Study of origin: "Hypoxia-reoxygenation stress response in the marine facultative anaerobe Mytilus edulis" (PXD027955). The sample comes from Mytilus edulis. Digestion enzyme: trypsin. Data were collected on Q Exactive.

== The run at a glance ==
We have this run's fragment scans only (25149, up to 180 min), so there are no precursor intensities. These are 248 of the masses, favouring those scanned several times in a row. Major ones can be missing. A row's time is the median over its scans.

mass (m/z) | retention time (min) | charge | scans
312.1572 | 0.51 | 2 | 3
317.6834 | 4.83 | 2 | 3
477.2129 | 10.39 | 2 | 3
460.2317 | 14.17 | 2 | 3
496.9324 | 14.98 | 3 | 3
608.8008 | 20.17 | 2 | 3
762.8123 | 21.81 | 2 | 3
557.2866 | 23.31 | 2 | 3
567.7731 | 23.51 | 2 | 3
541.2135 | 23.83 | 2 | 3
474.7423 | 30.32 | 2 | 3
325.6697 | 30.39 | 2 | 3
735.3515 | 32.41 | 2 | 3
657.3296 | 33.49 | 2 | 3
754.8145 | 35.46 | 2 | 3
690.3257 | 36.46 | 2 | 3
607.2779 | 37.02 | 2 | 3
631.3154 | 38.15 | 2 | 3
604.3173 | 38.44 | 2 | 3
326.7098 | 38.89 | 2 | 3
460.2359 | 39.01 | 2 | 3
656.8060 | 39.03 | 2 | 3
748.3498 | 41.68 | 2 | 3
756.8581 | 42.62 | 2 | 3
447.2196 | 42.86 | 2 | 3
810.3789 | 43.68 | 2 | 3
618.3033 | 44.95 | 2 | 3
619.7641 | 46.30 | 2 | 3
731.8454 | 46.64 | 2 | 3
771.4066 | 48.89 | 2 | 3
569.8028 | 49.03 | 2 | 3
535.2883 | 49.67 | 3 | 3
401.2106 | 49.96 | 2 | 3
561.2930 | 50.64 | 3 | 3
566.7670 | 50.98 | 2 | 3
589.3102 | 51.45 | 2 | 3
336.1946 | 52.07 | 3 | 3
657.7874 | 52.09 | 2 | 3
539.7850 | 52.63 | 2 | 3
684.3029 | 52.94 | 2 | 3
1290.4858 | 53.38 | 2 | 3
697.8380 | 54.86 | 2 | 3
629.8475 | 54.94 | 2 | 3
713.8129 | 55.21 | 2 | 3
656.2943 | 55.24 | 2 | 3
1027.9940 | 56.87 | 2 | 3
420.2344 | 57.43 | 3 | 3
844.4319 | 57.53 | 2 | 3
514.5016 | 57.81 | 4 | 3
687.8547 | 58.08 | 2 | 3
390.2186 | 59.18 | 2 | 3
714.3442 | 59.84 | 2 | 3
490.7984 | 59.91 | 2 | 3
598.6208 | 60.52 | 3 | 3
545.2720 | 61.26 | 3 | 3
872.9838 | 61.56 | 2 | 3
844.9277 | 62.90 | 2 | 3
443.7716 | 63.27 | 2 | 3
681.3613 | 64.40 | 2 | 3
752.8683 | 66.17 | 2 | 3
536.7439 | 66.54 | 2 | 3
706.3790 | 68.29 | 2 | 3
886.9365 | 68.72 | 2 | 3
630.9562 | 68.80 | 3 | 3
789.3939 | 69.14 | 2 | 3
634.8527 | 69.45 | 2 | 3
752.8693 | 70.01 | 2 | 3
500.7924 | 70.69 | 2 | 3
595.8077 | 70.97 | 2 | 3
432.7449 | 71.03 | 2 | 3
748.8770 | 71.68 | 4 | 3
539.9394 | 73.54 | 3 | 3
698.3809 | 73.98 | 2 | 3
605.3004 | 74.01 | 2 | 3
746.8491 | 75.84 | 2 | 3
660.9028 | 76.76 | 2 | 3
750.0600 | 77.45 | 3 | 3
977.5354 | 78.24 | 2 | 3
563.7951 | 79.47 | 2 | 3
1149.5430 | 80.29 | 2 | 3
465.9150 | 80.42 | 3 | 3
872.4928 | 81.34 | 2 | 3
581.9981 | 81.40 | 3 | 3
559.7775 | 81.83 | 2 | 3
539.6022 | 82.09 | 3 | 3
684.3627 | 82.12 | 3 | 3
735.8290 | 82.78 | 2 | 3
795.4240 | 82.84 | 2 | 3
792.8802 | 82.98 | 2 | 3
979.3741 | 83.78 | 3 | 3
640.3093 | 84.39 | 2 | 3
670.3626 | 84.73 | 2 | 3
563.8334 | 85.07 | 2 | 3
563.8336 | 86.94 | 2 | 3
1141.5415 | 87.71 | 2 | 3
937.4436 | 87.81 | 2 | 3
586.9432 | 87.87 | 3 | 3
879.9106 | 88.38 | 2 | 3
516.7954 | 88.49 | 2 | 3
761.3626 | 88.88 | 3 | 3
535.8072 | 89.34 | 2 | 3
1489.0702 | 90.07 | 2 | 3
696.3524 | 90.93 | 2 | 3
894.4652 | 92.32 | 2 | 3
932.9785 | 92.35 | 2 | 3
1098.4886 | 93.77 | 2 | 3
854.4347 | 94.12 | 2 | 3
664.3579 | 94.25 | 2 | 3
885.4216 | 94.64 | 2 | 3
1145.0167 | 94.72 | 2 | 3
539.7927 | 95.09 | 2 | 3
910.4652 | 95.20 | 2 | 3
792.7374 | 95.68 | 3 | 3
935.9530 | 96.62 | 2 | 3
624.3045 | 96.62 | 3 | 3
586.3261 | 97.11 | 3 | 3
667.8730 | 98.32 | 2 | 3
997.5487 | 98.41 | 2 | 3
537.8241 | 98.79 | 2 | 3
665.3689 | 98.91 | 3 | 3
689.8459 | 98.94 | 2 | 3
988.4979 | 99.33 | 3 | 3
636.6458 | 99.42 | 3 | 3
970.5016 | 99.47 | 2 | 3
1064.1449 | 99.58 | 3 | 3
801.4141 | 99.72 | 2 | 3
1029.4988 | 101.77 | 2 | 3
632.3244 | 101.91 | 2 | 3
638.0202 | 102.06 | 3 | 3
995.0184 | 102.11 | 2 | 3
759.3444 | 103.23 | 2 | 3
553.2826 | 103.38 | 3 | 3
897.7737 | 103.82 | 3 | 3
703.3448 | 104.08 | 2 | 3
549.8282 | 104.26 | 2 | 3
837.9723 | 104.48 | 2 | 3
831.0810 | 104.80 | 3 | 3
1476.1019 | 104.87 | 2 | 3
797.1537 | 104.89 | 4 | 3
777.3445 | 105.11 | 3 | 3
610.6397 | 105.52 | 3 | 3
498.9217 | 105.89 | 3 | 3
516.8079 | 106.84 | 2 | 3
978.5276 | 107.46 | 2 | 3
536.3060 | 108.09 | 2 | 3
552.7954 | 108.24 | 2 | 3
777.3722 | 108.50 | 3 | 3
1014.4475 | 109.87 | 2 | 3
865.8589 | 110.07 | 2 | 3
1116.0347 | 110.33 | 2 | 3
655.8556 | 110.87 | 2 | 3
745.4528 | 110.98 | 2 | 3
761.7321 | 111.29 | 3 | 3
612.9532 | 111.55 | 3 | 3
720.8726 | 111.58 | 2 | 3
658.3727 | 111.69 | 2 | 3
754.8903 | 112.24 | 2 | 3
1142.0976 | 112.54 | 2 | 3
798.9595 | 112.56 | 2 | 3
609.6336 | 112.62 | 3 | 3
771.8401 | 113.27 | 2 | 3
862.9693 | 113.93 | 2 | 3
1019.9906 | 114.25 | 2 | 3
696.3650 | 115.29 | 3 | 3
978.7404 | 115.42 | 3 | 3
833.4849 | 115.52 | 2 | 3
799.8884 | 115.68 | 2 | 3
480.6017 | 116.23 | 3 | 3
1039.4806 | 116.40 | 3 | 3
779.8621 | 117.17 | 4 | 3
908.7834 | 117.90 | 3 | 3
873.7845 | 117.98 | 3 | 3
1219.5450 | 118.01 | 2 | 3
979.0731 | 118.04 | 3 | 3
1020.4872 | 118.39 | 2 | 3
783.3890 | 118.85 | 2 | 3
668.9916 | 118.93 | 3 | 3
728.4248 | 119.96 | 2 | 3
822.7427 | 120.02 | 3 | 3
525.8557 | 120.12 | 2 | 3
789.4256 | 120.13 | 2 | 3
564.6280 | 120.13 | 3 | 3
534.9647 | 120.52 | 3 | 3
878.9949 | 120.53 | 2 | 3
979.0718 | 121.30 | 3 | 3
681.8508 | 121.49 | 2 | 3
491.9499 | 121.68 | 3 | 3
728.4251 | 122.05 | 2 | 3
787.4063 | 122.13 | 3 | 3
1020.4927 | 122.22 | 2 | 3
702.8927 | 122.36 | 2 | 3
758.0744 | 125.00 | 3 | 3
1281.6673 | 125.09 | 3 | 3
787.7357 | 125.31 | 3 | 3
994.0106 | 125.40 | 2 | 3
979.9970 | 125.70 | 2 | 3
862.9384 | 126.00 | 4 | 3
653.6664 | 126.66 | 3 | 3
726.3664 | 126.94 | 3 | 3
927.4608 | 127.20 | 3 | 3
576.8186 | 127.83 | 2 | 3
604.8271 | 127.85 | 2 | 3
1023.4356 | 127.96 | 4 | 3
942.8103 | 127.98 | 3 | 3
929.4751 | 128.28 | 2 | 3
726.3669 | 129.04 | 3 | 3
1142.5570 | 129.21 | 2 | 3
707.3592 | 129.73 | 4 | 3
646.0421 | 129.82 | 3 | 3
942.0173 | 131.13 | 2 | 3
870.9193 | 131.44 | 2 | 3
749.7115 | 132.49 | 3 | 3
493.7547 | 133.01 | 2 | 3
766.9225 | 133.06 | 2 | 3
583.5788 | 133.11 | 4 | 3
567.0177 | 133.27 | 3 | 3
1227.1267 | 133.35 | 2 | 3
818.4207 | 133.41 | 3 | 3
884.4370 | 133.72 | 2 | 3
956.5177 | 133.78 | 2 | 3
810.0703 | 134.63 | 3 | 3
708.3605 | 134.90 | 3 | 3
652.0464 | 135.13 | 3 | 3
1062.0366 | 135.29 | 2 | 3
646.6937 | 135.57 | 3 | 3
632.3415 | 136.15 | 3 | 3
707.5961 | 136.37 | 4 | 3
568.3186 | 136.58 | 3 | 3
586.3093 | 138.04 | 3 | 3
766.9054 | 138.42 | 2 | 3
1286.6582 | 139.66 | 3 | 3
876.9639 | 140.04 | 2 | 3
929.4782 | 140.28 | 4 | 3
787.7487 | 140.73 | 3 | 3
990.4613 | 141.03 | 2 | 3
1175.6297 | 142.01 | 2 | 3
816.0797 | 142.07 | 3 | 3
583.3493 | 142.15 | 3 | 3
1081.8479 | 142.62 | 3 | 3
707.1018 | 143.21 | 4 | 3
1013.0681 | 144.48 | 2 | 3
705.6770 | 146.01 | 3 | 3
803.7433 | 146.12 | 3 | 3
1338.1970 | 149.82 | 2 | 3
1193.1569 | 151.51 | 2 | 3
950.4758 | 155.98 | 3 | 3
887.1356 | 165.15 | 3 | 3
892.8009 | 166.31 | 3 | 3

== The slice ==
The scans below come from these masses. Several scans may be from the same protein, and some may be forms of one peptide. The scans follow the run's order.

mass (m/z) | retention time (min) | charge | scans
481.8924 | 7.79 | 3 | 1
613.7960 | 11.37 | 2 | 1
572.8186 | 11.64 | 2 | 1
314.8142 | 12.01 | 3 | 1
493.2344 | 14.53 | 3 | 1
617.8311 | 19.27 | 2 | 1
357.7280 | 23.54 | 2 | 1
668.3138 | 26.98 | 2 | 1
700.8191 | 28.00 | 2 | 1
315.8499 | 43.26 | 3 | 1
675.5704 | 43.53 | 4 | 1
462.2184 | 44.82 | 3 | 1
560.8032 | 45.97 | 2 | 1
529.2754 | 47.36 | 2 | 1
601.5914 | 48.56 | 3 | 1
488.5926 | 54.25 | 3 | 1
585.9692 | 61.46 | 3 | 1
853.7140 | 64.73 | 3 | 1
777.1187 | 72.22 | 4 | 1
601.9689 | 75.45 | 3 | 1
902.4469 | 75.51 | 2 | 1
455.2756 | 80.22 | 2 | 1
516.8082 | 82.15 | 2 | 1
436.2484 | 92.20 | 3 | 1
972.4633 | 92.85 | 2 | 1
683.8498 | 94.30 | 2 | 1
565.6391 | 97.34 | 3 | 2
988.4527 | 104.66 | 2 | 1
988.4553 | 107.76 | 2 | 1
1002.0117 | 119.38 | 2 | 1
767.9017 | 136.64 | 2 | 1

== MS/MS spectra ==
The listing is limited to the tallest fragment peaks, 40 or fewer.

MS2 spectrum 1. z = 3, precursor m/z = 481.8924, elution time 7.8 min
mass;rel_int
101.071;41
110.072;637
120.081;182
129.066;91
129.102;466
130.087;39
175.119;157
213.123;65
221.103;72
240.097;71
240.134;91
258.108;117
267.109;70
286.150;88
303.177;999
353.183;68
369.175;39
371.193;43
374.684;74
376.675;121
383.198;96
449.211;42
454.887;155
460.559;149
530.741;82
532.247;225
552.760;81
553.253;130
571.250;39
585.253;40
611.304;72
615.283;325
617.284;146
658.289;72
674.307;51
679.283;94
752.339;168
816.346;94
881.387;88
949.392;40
Interpreted peaks:
imm. Q 101.071
imm. H 110.072
y1 175.119
EQ-18 internal 240.097
b2-18 240.134
EQ internal 258.108
EH internal 267.109
y2-17 286.150
y2 303.177
EQL-18 internal 353.183
b3-17 369.175
EQL internal 371.193
b6-17^2 374.684
b6^2 383.198
parent-64^3 460.559
y4 532.247
b9^2 571.250
y9-17^2 585.253
b5-17 611.304
y5-64 615.283
y10^2 658.289
y5 679.283
y6-64 752.339
y6 816.346
y7-64 881.387
Best hit: KEQLEHM[Oxidation]NDQR
Probability: 99%
From: Eukaryotic translation initiation factor 3 subunit A (MEDL_7714, A0A8S3QB53)

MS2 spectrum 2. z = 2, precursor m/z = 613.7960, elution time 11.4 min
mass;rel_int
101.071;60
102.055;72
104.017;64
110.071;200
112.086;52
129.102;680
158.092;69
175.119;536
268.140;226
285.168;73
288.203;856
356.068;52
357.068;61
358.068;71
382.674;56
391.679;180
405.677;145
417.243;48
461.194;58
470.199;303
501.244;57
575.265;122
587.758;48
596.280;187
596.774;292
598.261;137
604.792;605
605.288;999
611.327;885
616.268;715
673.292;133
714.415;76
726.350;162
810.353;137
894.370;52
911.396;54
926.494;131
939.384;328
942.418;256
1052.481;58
Interpreted peaks:
a1 101.071
imm. E 102.055
imm. H 110.071
imm. R-17 112.086
y1-17 158.092
y1 175.119
b2-17 268.140
b2 285.168
y2 288.203
b7^2 405.677
y3 417.243
b8-18^2 461.194
b8^2 470.199
b4 501.244
b5-18 598.261
parent-18^2 604.792
parent-17^2 605.288
y5 611.327
b5 616.268
b6 673.292
y6 726.350
b7 810.353
a8 911.396
b8 939.384
y8 942.418
b9 1052.481
Best hit: QRSEDGHEIR
Probability: 99%
From: SHSP domain-containing protein (MEDL_36713, A0A8S3SYN5)

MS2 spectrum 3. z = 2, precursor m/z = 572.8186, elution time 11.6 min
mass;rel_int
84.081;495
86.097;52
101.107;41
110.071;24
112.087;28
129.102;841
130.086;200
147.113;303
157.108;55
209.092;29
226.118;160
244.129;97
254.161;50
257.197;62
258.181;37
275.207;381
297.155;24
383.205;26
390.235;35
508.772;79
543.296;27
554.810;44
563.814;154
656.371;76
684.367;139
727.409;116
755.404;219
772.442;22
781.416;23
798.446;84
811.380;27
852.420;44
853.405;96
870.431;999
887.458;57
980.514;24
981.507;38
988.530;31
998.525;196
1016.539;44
Interpreted peaks:
imm. K-17 84.081
imm. L/I 86.097
imm. K 101.107
imm. R-17 112.087
y1-18 129.102
y1-17 130.086
y1 147.113
DK internal 244.129
b2 254.161
y2-18 257.197
y2-17 258.181
y2 275.207
b3 383.205
y3 390.235
parent-18^2 563.814
a6 656.371
b6 684.367
a7 727.409
b7 755.404
b8-18 852.420
b8-17 853.405
b8 870.431
b9-18 980.514
b9-17 981.507
y9 988.530
b9 998.525
Best hit: RPETSLADKK
Probability: 99%
From: SHSP domain-containing protein (MEDL_36713, A0A8S3SYN5)

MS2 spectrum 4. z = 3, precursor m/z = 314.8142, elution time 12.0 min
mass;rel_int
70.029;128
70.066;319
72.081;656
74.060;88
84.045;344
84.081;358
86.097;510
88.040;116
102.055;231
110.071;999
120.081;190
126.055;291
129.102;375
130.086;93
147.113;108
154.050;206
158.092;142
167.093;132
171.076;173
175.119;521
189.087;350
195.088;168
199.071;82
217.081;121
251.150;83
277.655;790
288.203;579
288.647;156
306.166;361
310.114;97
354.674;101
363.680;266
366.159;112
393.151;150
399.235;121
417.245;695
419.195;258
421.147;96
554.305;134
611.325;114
Compared with scan 2, this peptide measures about 284.16 Da lighter. The peaks in common include scan 2's y1, y2, y3 and y5. Moved by the same mass: scan 2's b4 to 217.081 (b2 here).
Interpreted peaks:
imm. E-18 84.045
imm. L/I 86.097
imm. D 88.040
imm. E 102.055
imm. H 110.071
y1-17 158.092
GH-28 internal 167.093
y1 175.119
a2 189.087
GH internal 195.088
b2-18 199.071
b2 217.081
y4^2 277.655
y2 288.203
y5^2 306.166
DGH internal 310.114
y6-18^2 354.674
y6^2 363.680
y3-18 399.235
y3 417.245
y7-18^2 419.195
y4 554.305
y5 611.325
Best hit: SEDGHEIR
Probability: 99%
From: SHSP domain-containing protein (MEDL_36713, A0A8S3SYN5)

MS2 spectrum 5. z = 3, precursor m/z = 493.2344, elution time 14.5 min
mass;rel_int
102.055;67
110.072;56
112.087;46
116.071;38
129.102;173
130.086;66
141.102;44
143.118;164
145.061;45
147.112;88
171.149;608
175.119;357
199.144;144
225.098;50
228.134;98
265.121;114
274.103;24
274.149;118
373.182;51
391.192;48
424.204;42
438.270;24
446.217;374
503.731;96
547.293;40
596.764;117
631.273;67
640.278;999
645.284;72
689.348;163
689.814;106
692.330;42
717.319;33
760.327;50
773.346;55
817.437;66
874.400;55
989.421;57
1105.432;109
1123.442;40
Interpreted peaks:
imm. E 102.055
imm. R-17 112.087
SG internal 145.061
a2 171.149
y1 175.119
b2 199.144
SGE internal 274.103
y4^2 274.149
y3-18 373.182
y3 391.192
y7^2 446.217
y8^2 503.731
y4 547.293
y10^2 596.764
y11-18^2 631.273
y11^2 640.278
y12^2 689.814
y6-17 773.346
y7-17 874.400
y8-17 989.421
Best hit: VVSGEDTQDRTDR
Probability: 99%
From: Eukaryotic translation initiation factor 3 subunit A (MEDL_7714, A0A8S3QB53)

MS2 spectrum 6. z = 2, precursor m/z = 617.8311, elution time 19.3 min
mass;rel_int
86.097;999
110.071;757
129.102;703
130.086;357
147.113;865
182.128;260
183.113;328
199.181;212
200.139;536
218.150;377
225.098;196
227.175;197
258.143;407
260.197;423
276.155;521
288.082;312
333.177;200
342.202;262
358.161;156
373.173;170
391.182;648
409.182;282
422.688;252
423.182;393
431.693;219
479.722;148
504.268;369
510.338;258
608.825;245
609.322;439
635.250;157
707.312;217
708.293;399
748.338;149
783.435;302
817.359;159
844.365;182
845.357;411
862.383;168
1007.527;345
Interpreted peaks:
imm. L/I 86.097
imm. H 110.071
y1-18 129.102
y1-17 130.086
y1 147.113
LL-28 internal 199.181
a2 200.139
SH internal 225.098
LL internal 227.175
y2 260.197
b8-18^2 422.688
b8-17^2 423.182
b8^2 431.693
b9-17^2 479.722
y9^2 504.268
y4 510.338
parent-18^2 608.825
parent-17^2 609.322
b7-18 707.312
b7-17 708.293
y7 783.435
b8-18 844.365
b8-17 845.357
b8 862.383
y9 1007.527
Best hit: QVSHSADHLLK
Probability: 99%
From: CLIC2 (MEDL_40750, A0A8S3T1F6)

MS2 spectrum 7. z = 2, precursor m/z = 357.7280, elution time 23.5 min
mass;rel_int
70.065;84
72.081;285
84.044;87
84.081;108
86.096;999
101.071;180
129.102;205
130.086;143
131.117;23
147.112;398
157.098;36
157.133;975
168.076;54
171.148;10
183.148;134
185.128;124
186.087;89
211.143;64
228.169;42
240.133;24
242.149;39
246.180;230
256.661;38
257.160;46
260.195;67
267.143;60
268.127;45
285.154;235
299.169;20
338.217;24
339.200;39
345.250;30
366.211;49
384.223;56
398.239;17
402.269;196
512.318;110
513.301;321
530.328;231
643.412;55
Interpreted peaks:
imm. V 72.081
imm. Q-17 84.044
imm. K-17 84.081
imm. L/I 86.096
imm. Q 101.071
y1-18 129.102
y1-17 130.086
y1 147.112
GV internal 157.098
a2 157.133
b2 185.128
QG internal 186.087
y2-18 228.169
LQ internal 242.149
y2 246.180
QGV internal 285.154
LQG internal 299.169
y3 345.250
QGVV internal 384.223
LQGV internal 398.239
y4 402.269
y5-17 513.301
y5 530.328
y6 643.412
Best hit: ALQGVVK
Probability: 99%
From: PDIA6 (MEDL_3784, A0A8S3Q0E7)

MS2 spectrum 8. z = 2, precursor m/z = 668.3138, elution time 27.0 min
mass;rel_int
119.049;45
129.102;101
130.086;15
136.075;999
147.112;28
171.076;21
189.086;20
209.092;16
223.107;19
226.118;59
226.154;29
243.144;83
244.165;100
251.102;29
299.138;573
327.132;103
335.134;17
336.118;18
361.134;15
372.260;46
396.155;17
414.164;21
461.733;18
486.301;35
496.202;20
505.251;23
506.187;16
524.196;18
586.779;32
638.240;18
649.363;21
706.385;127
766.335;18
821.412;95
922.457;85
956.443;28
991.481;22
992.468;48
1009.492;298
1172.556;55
Interpreted peaks:
y1-18 129.102
y1-17 130.086
imm. Y 136.075
y1 147.112
ST-18 internal 171.076
ST internal 189.086
YS-28 internal 223.107
y2-18 226.154
NK internal 243.144
y2 244.165
YS internal 251.102
a2 299.138
b2 327.132
GYN internal 335.134
DGY internal 336.118
STDG internal 361.134
y3 372.260
b3-18 396.155
b3 414.164
y8^2 461.733
y4 486.301
y9^2 505.251
y10^2 586.779
y5 649.363
y6 706.385
y7 821.412
y8 922.457
y9-18 991.481
y9-17 992.468
y9 1009.492
y10 1172.556
Best hit: YYSTDGYNKPK
Probability: 99%
From: CLIC2 (MEDL_40750, A0A8S3T1F6)

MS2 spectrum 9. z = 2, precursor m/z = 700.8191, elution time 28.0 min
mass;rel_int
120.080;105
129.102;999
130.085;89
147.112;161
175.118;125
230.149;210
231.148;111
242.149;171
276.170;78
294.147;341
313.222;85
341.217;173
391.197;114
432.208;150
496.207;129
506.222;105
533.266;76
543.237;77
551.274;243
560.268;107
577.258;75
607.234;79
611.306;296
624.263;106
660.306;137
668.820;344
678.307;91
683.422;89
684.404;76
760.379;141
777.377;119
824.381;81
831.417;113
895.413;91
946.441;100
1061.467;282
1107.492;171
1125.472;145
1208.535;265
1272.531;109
Interpreted peaks:
imm. F 120.080
y1-18 129.102
y1-17 130.085
y1 147.112
y2-64 230.149
b2 276.170
y2 294.147
b3 391.197
y4-64 432.208
y4 496.207
b4 506.222
y5-64 560.268
b5 577.258
y5-17 607.234
y5 624.263
b6-18 660.306
parent-64^2 668.820
b6 678.307
y7-64 760.379
b7 777.377
y7 824.381
y8-64 831.417
y8 895.413
y9-64 946.441
y10-64 1061.467
b10 1107.492
y10 1125.472
y11-64 1208.535
y11 1272.531
Best hit: KFDDATVQSDM[Oxidation]K
Probability: 99%
From: HSPA1s (MEDL_58909, A0A8S3UNB4)

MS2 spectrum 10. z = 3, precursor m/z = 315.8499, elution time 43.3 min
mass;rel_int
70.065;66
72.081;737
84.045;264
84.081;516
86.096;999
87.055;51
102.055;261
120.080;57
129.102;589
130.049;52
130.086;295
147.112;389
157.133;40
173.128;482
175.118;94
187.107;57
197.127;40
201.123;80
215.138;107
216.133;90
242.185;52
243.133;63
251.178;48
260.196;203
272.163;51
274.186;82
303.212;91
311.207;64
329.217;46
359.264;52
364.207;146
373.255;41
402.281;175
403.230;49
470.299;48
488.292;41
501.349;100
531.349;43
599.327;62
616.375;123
Interpreted peaks:
imm. V 72.081
imm. E-18 84.045
imm. K-17 84.081
imm. L/I 86.096
imm. E 102.055
y1-18 129.102
y1-17 130.086
y1 147.112
a2 173.128
b2 201.123
LE-28 internal 215.138
LE internal 243.133
y4^2 251.178
y2 303.212
y6-18^2 364.207
y3 402.281
y4 501.349
y5 616.375
Best hit: SLEDVVRK
Probability: 99%
From: Eukaryotic translation initiation factor 3 subunit A (MEDL_7714, A0A8S3QB53)

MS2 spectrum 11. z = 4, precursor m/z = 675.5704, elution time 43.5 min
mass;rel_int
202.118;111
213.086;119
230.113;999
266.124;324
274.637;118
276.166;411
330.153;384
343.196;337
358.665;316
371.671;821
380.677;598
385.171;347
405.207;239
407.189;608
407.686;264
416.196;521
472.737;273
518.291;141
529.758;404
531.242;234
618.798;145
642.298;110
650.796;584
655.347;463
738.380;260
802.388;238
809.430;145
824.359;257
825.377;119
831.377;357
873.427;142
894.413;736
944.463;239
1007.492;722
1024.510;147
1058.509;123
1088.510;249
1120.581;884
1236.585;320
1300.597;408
Interpreted peaks:
QT-28 internal 202.118
PD internal 213.086
QT internal 230.113
b2 266.124
y2 276.166
b5^2 330.153
b6-18^2 371.671
b6^2 380.677
b3-18 385.171
y3 405.207
b7-18^2 407.189
b7-17^2 407.686
b7^2 416.196
b8^2 472.737
y4 518.291
b9^2 529.758
b4 531.242
y11-64^2 618.798
y11^2 650.796
y5 655.347
y6 802.388
b7 831.377
y7 873.427
b8 944.463
y9-64 1024.510
b9 1058.509
y9 1088.510
y11-64 1236.585
y11 1300.597
Best hit: HQHQQTAINLNNPDSQAM[Oxidation]HLETR
Probability: 99%
From: Eukaryotic translation initiation factor 3 subunit A (MEDL_7714, A0A8S3QB53)

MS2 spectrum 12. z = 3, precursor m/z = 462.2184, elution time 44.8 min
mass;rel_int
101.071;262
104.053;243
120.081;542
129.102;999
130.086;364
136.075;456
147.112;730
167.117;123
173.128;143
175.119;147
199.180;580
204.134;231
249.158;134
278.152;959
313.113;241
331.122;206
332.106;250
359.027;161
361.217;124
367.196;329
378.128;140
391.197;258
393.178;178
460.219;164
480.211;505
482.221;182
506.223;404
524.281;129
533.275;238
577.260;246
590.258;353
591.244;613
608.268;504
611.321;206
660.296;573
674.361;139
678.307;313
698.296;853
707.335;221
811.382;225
Compared with scan 9, the neutral mass is about 15.99 Da lighter. The peaks in common include that scan's b3, b4, b5, b6 and y1. Moved by the same mass: scan 9's y2 to 278.152, y4 to 480.211, y5 to 608.268.
Interpreted peaks:
imm. Q 101.071
imm. M 104.053
imm. F 120.081
y1-18 129.102
y1-17 130.086
y1 147.112
y2 278.152
QSD-18 internal 313.113
QSD internal 331.122
FDD internal 378.128
b3 391.197
y3 393.178
y4 480.211
b4 506.223
b5 577.260
y5-18 590.258
y5-17 591.244
y5 608.268
b6-18 660.296
b6 678.307
y6 707.335
Best hit: KFDDATVQSDMK
Probability: 99%
From: HSPA1s (MEDL_58909, A0A8S3UNB4)

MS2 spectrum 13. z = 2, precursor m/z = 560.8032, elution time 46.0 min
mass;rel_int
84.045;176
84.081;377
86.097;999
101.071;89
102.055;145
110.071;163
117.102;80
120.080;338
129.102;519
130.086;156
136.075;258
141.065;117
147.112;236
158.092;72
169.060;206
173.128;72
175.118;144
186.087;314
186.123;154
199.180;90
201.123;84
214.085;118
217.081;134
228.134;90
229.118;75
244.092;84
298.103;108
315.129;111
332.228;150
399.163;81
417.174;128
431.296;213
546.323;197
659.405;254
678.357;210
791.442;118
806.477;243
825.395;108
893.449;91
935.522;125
Interpreted peaks:
imm. E-18 84.045
imm. K-17 84.081
imm. L/I 86.097
imm. E 102.055
imm. F 120.080
y1-18 129.102
y1-17 130.086
y1 147.112
a2 158.092
b2-17 169.060
b2 186.087
GK internal 186.123
ID-28 internal 201.123
ID internal 229.118
NE internal 244.092
b3-17 298.103
b3 315.129
y3 332.228
y4 431.296
y5 546.323
y6 659.405
y7 806.477
y8 935.522
Best hit: ANEFIDVGKK
Probability: 99%
From: Eukaryotic translation initiation factor 3 subunit A (MEDL_7714, A0A8S3QB53)

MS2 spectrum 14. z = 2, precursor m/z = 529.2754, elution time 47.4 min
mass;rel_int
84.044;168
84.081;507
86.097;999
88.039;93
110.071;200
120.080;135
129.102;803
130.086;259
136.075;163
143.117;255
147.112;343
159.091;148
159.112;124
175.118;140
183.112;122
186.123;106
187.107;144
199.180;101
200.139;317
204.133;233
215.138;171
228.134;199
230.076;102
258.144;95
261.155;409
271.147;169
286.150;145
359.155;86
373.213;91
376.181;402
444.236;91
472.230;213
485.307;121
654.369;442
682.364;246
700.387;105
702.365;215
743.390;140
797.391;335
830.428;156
Interpreted peaks:
imm. E-18 84.044
imm. K-17 84.081
imm. L/I 86.097
y1-18 129.102
y1-17 130.086
y1 147.112
a2 200.139
b2 228.134
y2-17 258.144
y6 743.390
y7 830.428
Best hit: NLSPEELQK
Probability: 50%
Could also be: RTAFGTYGGK (prob. 20%)
From: Eukaryotic translation initiation factor 3 subunit A (MEDL_7714, A0A8S3QB53), if the peptide is right

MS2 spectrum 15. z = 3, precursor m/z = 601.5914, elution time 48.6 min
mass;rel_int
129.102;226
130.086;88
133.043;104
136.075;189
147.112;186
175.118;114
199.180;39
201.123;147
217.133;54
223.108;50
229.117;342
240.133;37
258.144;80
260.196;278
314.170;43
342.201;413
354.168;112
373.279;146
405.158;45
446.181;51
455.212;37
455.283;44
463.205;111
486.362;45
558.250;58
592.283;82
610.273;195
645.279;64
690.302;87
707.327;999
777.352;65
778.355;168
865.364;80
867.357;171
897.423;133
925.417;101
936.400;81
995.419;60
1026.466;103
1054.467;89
Interpreted peaks:
imm. C(cam) 133.043
imm. Y 136.075
y1 175.118
b3-17 240.133
y5^2 354.168
C[Carbamidomethyl]PF internal 405.158
y3-17 446.181
y3 463.205
b6 558.250
y4 610.273
b7 645.279
y5-17 690.302
y5 707.327
b9 865.364
y6 867.357
b10 936.400
y8 995.419
Best hit: AGKDGESYGAC[Carbamidomethyl]PFC[Carbamidomethyl]QR
Probability: 99%
From: CLIC2 (MEDL_40750, A0A8S3T1F6)

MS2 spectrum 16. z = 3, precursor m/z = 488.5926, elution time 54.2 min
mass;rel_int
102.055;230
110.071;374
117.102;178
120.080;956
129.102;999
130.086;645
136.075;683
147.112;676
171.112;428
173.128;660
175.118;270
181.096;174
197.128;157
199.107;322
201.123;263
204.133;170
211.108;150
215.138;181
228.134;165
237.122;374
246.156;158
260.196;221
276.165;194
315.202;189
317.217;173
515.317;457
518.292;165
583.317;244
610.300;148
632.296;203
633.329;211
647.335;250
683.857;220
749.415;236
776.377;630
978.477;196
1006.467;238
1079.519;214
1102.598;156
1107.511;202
Interpreted peaks:
imm. E 102.055
imm. F 120.080
y1-18 129.102
y1-17 130.086
imm. Y 136.075
y1 147.112
a2 171.112
b2-18 181.096
b2 199.107
y2 260.196
y10^2 633.329
y11^2 683.857
b6-17 776.377
y9 1102.598
Best hit: PTYFQRPENALK
Probability: 90%
From: Eukaryotic translation initiation factor 3 subunit A (MEDL_7714, A0A8S3QB53)

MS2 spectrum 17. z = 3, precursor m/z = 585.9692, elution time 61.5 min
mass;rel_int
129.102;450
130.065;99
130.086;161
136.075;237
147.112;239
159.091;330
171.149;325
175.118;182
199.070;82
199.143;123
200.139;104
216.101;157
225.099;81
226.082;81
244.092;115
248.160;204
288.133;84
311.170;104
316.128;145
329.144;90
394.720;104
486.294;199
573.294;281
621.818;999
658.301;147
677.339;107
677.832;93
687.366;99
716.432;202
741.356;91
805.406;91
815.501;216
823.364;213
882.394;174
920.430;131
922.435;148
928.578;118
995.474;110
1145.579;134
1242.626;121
Interpreted peaks:
y1-18 129.102
y1-17 130.086
y1 147.112
imm. W 159.091
a2 171.149
b2 199.143
y2 248.160
WE-28 internal 288.133
WE internal 316.128
y11^2 573.294
y12^2 621.818
y13-18^2 677.339
y13-17^2 677.832
y8 805.406
y9 920.430
y11 1145.579
y12 1242.626
Best hit: VVWEPPKDNGGSEITK
Probability: 90%
From: Fibronectin type-III domain-containing protein 3A,Fibronectin type-III domain-containing protein 3a (MEDL_8284, A0A8S3QI16)

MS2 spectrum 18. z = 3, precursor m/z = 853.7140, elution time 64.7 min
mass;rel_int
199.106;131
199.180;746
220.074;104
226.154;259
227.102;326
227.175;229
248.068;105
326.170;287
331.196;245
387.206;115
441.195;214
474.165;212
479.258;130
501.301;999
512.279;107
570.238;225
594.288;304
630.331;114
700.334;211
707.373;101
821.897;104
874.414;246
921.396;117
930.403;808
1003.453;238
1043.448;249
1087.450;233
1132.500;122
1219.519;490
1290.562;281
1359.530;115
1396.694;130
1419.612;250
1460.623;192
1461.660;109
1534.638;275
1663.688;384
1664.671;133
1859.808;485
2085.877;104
Interpreted peaks:
PE-28 internal 199.106
a2 199.180
C[Carbamidomethyl]S-28 internal 220.074
PK internal 226.154
PE internal 227.102
b2 227.175
C[Carbamidomethyl]S internal 248.068
EPV internal 326.170
b3 387.206
PVED internal 441.195
C[Carbamidomethyl]SPE internal 474.165
y4 501.301
PVEDE internal 570.238
b6 700.334
y7 874.414
y16-18^2 921.396
y16^2 930.403
y8 1003.453
y18^2 1043.448
y9 1132.500
y10 1219.519
y11 1290.562
y12 1419.612
y13 1534.638
y14 1663.688
y16 1859.808
y18 2085.877
Best hit: LIC[Carbamidomethyl]SPEPVEDEASEEDEEPKEK
Probability: 99%
From: Protein odr-4 homolog (MEDL_40987, A0A8S3TBL0)

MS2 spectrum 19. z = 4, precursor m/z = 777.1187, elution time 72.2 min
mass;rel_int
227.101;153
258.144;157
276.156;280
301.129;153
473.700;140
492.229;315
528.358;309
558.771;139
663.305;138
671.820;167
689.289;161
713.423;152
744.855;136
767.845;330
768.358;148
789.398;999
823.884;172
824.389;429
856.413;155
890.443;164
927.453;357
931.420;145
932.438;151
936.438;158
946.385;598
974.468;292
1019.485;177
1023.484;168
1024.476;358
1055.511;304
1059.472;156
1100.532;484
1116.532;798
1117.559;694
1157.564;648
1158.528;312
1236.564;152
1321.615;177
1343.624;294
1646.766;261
Interpreted peaks:
PE internal 227.101
y2-18 258.144
y2 276.156
YH internal 301.129
b8^2 473.700
y4 492.229
y10^2 558.771
b6 689.289
y7 789.398
y14^2 823.884
y14^2 iso1 824.389
y8 890.443
b8 946.385
y9 1019.485
y17^2 1023.484
b9 1059.472
y10 1116.532
b10 1158.528
b11 1321.615
y14 1646.766
Best hit: KTC[Carbamidomethyl]PSDQEIVYHWESKPETPSLSEEK as its M+1 isotope
Probability: 90%
From: CLIC2 (MEDL_40750, A0A8S3T1F6)

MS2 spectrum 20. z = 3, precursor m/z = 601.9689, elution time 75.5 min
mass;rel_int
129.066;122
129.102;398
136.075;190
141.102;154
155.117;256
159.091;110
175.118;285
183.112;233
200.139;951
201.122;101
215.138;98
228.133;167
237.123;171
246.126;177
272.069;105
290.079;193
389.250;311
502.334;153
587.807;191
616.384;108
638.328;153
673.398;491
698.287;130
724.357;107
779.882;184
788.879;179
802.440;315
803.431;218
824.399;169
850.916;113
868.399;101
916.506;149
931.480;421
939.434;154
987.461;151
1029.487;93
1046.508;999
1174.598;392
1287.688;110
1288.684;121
Interpreted peaks:
y1 175.118
a2 200.139
LT internal 215.138
b2 228.133
EC[Carbamidomethyl]-18 internal 272.069
EC[Carbamidomethyl] internal 290.079
y3 389.250
y4 502.334
y10^2 587.807
y6 673.398
y12^2 724.357
y13-18^2 779.882
y13^2 788.879
y7 802.440
y8 931.480
y9-17 1029.487
y9 1046.508
y10 1174.598
y11 1287.688
y11 iso1 1288.684
Best hit: NIEC[Carbamidomethyl]LKDEEGNLTIR
Probability: 99%
From: SHSP domain-containing protein (MEDL_36713, A0A8S3SYN5)

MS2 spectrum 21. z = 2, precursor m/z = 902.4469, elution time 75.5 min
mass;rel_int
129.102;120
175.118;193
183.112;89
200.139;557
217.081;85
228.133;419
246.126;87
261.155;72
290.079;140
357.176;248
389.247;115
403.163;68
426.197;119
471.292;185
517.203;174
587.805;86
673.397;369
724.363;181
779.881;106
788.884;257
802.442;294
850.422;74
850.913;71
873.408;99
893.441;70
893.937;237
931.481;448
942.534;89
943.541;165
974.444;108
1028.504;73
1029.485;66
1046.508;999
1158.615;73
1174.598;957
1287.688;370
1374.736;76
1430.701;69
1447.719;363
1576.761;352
The same neutral mass as scan 20, in a different charge state and at about the same time. Recurring here: scan 20's y7, y8, y9, y10, y10^2, y11, y12^2 and y13^2.
Interpreted peaks:
y1 175.118
a2 200.139
b2 228.133
EC[Carbamidomethyl] internal 290.079
b3 357.176
y3 389.247
IEC[Carbamidomethyl] internal 403.163
b4 517.203
y10^2 587.805
y6 673.397
y12^2 724.363
y13-18^2 779.881
y13^2 788.884
y7 802.442
b7 873.408
parent-18^2 893.441
parent-17^2 893.937
y8 931.481
y9-18 1028.504
y9-17 1029.485
y9 1046.508
y10 1174.598
y11 1287.688
y12-17 1430.701
y12 1447.719
y13 1576.761
Best hit: NIEC[Carbamidomethyl]LKDEEGNLTIR
Probability: 99%
From: SHSP domain-containing protein (MEDL_36713, A0A8S3SYN5)

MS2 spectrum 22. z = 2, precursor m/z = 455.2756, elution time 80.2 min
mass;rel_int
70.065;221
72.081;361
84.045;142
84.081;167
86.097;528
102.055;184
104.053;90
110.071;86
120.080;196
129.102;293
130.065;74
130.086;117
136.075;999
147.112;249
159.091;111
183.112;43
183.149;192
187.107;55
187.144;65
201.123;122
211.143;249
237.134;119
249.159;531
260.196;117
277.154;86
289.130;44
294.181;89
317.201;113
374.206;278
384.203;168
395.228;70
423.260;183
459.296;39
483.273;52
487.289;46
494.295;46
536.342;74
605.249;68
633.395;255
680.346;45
Interpreted peaks:
imm. P 70.065
imm. K-17 84.081
imm. L/I 86.097
y1-18 129.102
y1-17 130.086
imm. Y 136.075
y1 147.112
LP-28 internal 183.149
LP internal 211.143
a2 249.159
y2 260.196
b2 277.154
y5^2 317.201
b3 374.206
y3 423.260
a4 459.296
b4 487.289
y4 536.342
y5 633.395
Best hit: YLPIYLK
Probability: 99%
From: NPC1 (MEDL_44549, A0A8S3TDE6)

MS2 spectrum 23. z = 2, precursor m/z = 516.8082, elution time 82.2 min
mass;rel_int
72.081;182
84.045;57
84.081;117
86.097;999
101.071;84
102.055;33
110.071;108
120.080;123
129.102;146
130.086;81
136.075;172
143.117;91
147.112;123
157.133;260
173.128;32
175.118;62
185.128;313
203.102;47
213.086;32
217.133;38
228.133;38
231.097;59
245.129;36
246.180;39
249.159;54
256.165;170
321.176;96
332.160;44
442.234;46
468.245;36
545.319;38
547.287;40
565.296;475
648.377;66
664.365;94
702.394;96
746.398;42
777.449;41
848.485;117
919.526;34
Interpreted peaks:
imm. V 72.081
imm. K-17 84.081
imm. L/I 86.097
imm. F 120.080
y1-18 129.102
y1-17 130.086
y1 147.112
a2 157.133
b2 185.128
PF-28 internal 217.133
PF internal 245.129
b3 256.165
y3 321.176
PFS internal 332.160
y4 468.245
y5-18 547.287
y5 565.296
y6 664.365
y7 777.449
y8 848.485
y9 919.526
Best hit: LAALVPFSSK
Probability: 99%
From: Eukaryotic translation initiation factor 3 subunit A (MEDL_7714, A0A8S3QB53)

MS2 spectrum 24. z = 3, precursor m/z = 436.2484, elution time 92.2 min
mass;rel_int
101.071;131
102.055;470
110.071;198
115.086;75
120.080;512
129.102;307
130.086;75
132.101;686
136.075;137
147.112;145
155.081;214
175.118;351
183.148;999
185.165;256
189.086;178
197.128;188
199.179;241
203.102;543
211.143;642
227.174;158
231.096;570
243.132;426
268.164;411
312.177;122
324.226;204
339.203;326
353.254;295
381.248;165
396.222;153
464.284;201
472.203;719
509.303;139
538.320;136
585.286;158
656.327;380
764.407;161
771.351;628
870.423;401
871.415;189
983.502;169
Interpreted peaks:
imm. H 110.071
y1 175.118
a2 183.148
b2 211.143
y2 312.177
b3 324.226
y3 472.203
PLLVD internal 538.320
y4 585.286
y5 656.327
y6 771.351
y7 870.423
y8 983.502
Best hit: LPLLVDAIC[Carbamidomethyl]HR
Probability: 99%
From: NGEF (MEDL_27258, A0A8S3S4E4)

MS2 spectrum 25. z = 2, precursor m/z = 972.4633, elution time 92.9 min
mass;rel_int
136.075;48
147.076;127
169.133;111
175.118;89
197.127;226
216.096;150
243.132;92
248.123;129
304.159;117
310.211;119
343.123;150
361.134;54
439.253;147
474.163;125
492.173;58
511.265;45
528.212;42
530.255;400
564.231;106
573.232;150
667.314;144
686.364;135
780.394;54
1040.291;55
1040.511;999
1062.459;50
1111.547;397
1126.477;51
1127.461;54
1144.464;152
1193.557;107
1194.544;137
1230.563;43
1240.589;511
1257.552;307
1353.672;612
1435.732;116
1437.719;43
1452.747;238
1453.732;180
Interpreted peaks:
imm. Y 136.075
y1 175.118
LE internal 243.132
y2 304.159
b4-18 343.123
b4 361.134
b5-18 474.163
b5 492.173
PYLH internal 511.265
y4 530.255
b6-18 573.232
y5 667.314
y6 780.394
y8 1040.511
y9 1111.547
y10 1240.589
y11 1353.672
y12 1452.747
Best hit: SDGTMVLEAPYLHPEER
Probability: 99%
From: SHSP domain-containing protein (MEDL_36713, A0A8S3SYN5)

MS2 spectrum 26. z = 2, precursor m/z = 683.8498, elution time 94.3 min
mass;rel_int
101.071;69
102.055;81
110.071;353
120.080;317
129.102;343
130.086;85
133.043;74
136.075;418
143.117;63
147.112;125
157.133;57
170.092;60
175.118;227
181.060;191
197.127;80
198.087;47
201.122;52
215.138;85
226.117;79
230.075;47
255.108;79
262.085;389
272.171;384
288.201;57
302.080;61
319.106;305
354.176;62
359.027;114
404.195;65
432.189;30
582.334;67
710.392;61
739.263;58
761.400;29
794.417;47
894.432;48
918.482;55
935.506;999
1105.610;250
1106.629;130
Interpreted peaks:
imm. Q 101.071
imm. F 120.080
y1 175.118
b2-64 198.087
PQ internal 226.117
b3-64 255.108
b2 262.085
y2 288.201
b3-17 302.080
b3 319.106
PQQ internal 354.176
a4 404.195
b4 432.189
y4 582.334
y5 710.392
PQQFFL internal 761.400
y7-17 918.482
y7 935.506
y9 1105.610
Best hit: NM[Oxidation]GLPQQFFLR
Probability: 99%
From: NPC1 (MEDL_44549, A0A8S3TDE6)

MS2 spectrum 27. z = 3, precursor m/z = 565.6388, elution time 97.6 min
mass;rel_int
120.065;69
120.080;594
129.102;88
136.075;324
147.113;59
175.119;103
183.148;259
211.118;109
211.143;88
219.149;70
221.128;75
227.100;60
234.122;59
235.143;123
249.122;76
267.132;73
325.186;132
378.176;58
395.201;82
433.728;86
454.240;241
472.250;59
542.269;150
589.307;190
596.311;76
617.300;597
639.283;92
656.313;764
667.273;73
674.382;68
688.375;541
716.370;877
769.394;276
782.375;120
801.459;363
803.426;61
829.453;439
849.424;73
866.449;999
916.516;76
Interpreted peaks: no assignments
Best hit: no confident match

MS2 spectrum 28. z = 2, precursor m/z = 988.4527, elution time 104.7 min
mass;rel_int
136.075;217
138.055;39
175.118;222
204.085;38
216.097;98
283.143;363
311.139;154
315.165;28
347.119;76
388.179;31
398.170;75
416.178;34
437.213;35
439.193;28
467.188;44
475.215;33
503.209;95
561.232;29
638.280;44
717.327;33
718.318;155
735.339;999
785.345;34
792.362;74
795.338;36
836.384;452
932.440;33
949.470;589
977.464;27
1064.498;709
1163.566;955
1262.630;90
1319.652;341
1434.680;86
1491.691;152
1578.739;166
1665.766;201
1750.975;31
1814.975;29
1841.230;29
Interpreted peaks:
imm. Y 136.075
y1 175.118
a2 283.143
b2 311.139
SSGD internal 347.119
b3 398.170
y3 437.213
b4-18 467.188
PSNFD internal 561.232
y6-18 717.327
y6-17 718.318
y6 735.339
y7 836.384
y8-17 932.440
y8 949.470
y9 1064.498
y10 1163.566
y11 1262.630
y12 1319.652
y13 1434.680
y14 1491.691
y15 1578.739
y16 1665.766
Best hit: FYSSGDGVVDLTPSNFDR
Probability: 99%
From: PDIA6 (MEDL_3784, A0A8S3Q0E7)

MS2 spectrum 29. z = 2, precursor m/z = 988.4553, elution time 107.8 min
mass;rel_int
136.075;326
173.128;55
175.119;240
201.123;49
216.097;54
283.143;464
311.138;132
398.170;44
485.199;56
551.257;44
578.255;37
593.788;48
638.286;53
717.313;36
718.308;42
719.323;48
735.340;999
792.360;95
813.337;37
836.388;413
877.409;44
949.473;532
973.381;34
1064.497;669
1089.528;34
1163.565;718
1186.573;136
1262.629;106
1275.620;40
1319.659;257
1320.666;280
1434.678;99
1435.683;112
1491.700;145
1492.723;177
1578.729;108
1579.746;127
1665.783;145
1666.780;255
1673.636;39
The same precursor as scan 28, but 3 min later. Recurring here: that scan's y9, y10, y11, y12, y13, y14, y15 and y16.
Interpreted peaks:
imm. Y 136.075
y1 175.119
a2 283.143
b2 311.138
b3 398.170
b4 485.199
y4 551.257
y5 638.286
y6-17 718.308
y6 735.340
b8 813.337
y7 836.388
y8 949.473
y9 1064.497
y10 1163.565
y11 1262.629
y12 1319.659
y12 iso1 1320.666
y13 1434.678
y13 iso1 1435.683
y14 1491.700
y15 1578.729
y15 iso1 1579.746
y16 1665.783
y16 iso1 1666.780
Best hit: FYSSGDGVVDLTPSNFDR
Probability: 99%
From: PDIA6 (MEDL_3784, A0A8S3Q0E7)

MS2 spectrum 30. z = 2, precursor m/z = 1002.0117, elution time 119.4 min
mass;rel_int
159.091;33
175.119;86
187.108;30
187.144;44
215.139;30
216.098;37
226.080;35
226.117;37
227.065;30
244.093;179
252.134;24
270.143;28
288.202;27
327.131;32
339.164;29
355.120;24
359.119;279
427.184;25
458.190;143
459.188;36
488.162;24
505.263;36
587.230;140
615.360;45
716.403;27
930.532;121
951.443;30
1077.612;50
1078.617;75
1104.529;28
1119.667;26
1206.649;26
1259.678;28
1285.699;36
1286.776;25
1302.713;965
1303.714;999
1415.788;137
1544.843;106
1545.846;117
Interpreted peaks:
y1 175.119
TI-28 internal 187.144
TI internal 215.139
a2 216.098
b2-18 226.080
PQ internal 226.117
b2-17 227.065
b2 244.093
y2 288.202
b3 359.119
b4 458.190
b5 587.230
y5 615.360
y6 716.403
y8 930.532
y9 1077.612
y9 iso1 1078.617
y11-17 1285.699
y11 1302.713
y11 iso1 1303.714
y12 1415.788
y13 1544.843
y13 iso1 1545.846
Best hit: NEDVELPQFTITNVNIR as its M+1 isotope
Probability: 90%
From: GLRA2 (MEDL_47707, A0A8S3TN32)

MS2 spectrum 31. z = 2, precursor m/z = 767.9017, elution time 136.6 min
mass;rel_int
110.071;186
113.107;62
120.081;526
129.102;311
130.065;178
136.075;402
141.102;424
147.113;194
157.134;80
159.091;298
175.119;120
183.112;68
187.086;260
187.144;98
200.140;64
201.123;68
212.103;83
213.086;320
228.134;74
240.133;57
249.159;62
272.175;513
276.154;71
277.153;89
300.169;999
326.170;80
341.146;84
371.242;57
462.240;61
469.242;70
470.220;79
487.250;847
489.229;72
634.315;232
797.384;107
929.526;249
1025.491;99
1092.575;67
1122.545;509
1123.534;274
Interpreted peaks:
imm. F 120.081
y1-18 129.102
imm. Y 136.075
y1 147.113
imm. W 159.091
PN internal 212.103
PD internal 213.086
IY-28 internal 249.159
a2 272.175
y2 276.154
IY internal 277.153
b2 300.169
LPD internal 326.170
PNE internal 341.146
y4-18 469.242
y4-17 470.220
y4 487.250
PDIY internal 489.229
y5 634.315
y6 797.384
y8 1025.491
y9 1122.545
Best hit: LWLPDIYFPNEK
Probability: 99%
From: GLRA2 (MEDL_47707, A0A8S3TN32)

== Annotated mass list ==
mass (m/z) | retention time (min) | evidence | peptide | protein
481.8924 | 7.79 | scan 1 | KEQLEHM[Oxidation]NDQR | Eukaryotic translation initiation factor 3 subunit A (A0A8S3QB53)
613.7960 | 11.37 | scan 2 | QRSEDGHEIR | SHSP domain-containing protein (A0A8S3SYN5)
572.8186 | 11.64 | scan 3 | RPETSLADKK | SHSP domain-containing protein (A0A8S3SYN5)
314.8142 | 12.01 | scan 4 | SEDGHEIR | SHSP domain-containing protein (A0A8S3SYN5)
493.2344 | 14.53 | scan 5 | VVSGEDTQDRTDR | Eukaryotic translation initiation factor 3 subunit A (A0A8S3QB53)
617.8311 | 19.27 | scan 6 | QVSHSADHLLK | CLIC2 (A0A8S3T1F6)
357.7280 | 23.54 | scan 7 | ALQGVVK | PDIA6 (A0A8S3Q0E7)
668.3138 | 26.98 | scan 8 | YYSTDGYNKPK | CLIC2 (A0A8S3T1F6)
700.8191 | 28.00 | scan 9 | KFDDATVQSDM[Oxidation]K | HSPA1s (A0A8S3UNB4)
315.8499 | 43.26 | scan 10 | SLEDVVRK | Eukaryotic translation initiation factor 3 subunit A (A0A8S3QB53)
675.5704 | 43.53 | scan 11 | HQHQQTAINLNNPDSQAM[Oxidation]HLETR | Eukaryotic translation initiation factor 3 subunit A (A0A8S3QB53)
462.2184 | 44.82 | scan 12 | KFDDATVQSDMK | HSPA1s (A0A8S3UNB4)
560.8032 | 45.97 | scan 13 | ANEFIDVGKK | Eukaryotic translation initiation factor 3 subunit A (A0A8S3QB53)
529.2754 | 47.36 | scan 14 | NLSPEELQK (uncertain) | Eukaryotic translation initiation factor 3 subunit A (A0A8S3QB53), if the peptide is right
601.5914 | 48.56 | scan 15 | AGKDGESYGAC[Carbamidomethyl]PFC[Carbamidomethyl]QR | CLIC2 (A0A8S3T1F6)
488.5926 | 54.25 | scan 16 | PTYFQRPENALK | Eukaryotic translation initiation factor 3 subunit A (A0A8S3QB53)
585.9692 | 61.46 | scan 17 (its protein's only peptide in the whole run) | VVWEPPKDNGGSEITK | Fibronectin type-III domain-containing protein 3A,Fibronectin type-III domain-containing protein 3a (A0A8S3QI16) (rests on one peptide)
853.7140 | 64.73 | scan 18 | LIC[Carbamidomethyl]SPEPVEDEASEEDEEPKEK | Protein odr-4 homolog (A0A8S3TBL0)
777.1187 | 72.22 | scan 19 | KTC[Carbamidomethyl]PSDQEIVYHWESKPETPSLSEEK as its M+1 isotope | CLIC2 (A0A8S3T1F6)
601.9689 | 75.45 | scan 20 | NIEC[Carbamidomethyl]LKDEEGNLTIR | SHSP domain-containing protein (A0A8S3SYN5)
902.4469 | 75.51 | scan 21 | NIEC[Carbamidomethyl]LKDEEGNLTIR | SHSP domain-containing protein (A0A8S3SYN5)
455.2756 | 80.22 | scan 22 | YLPIYLK | NPC1 (A0A8S3TDE6)
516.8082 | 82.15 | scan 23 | LAALVPFSSK | Eukaryotic translation initiation factor 3 subunit A (A0A8S3QB53)
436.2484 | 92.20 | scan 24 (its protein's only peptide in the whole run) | LPLLVDAIC[Carbamidomethyl]HR | NGEF (A0A8S3S4E4) (rests on one peptide)
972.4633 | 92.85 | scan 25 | SDGTMVLEAPYLHPEER | SHSP domain-containing protein (A0A8S3SYN5)
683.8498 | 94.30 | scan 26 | NM[Oxidation]GLPQQFFLR | NPC1 (A0A8S3TDE6)
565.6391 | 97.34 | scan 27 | unlabelled | -
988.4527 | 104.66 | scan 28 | FYSSGDGVVDLTPSNFDR | PDIA6 (A0A8S3Q0E7)
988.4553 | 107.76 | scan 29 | FYSSGDGVVDLTPSNFDR | PDIA6 (A0A8S3Q0E7)
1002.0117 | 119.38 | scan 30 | NEDVELPQFTITNVNIR as its M+1 isotope | GLRA2 (A0A8S3TN32)
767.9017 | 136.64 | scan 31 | LWLPDIYFPNEK | GLRA2 (A0A8S3TN32)

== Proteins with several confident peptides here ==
- Scans 1, 5, 10, 11, 13, 16 and 23: 7 peptides of Eukaryotic translation initiation factor 3 subunit A (MEDL_7714, A0A8S3QB53). These scans cover residues 2-13, 15-24, 85-92, 131-143, 211-233, 451-460 and 575-585 of its 1227 residues. Scan 14 may belong here too.
- Scans 2, 3, 4, 20, 21 and 25: 5 peptides of SHSP domain-containing protein (MEDL_36713, A0A8S3SYN5). These scans cover residues 54-63, 127-143, 193-202 and 219-233 of its 247 residues.
- Scans 6, 8, 15 and 19: 4 peptides of CLIC2 (MEDL_40750, A0A8S3T1F6). These scans cover residues 19-34, 122-132, 202-227 and 230-240 of its 249 residues.
- Scans 7, 28 and 29: 2 peptides of PDIA6 (MEDL_3784, A0A8S3Q0E7). These scans cover residues 57-74 and 108-114 of its 168 residues.
- Scans 22 and 26: 2 peptides of NPC1 (MEDL_44549, A0A8S3TDE6). These scans cover residues 107-117 and 1012-1018 of its 1317 residues.
- Scans 30 and 31: 2 peptides of GLRA2 (MEDL_47707, A0A8S3TN32). These scans cover residues 117-128 and 206-222 of its 424 residues.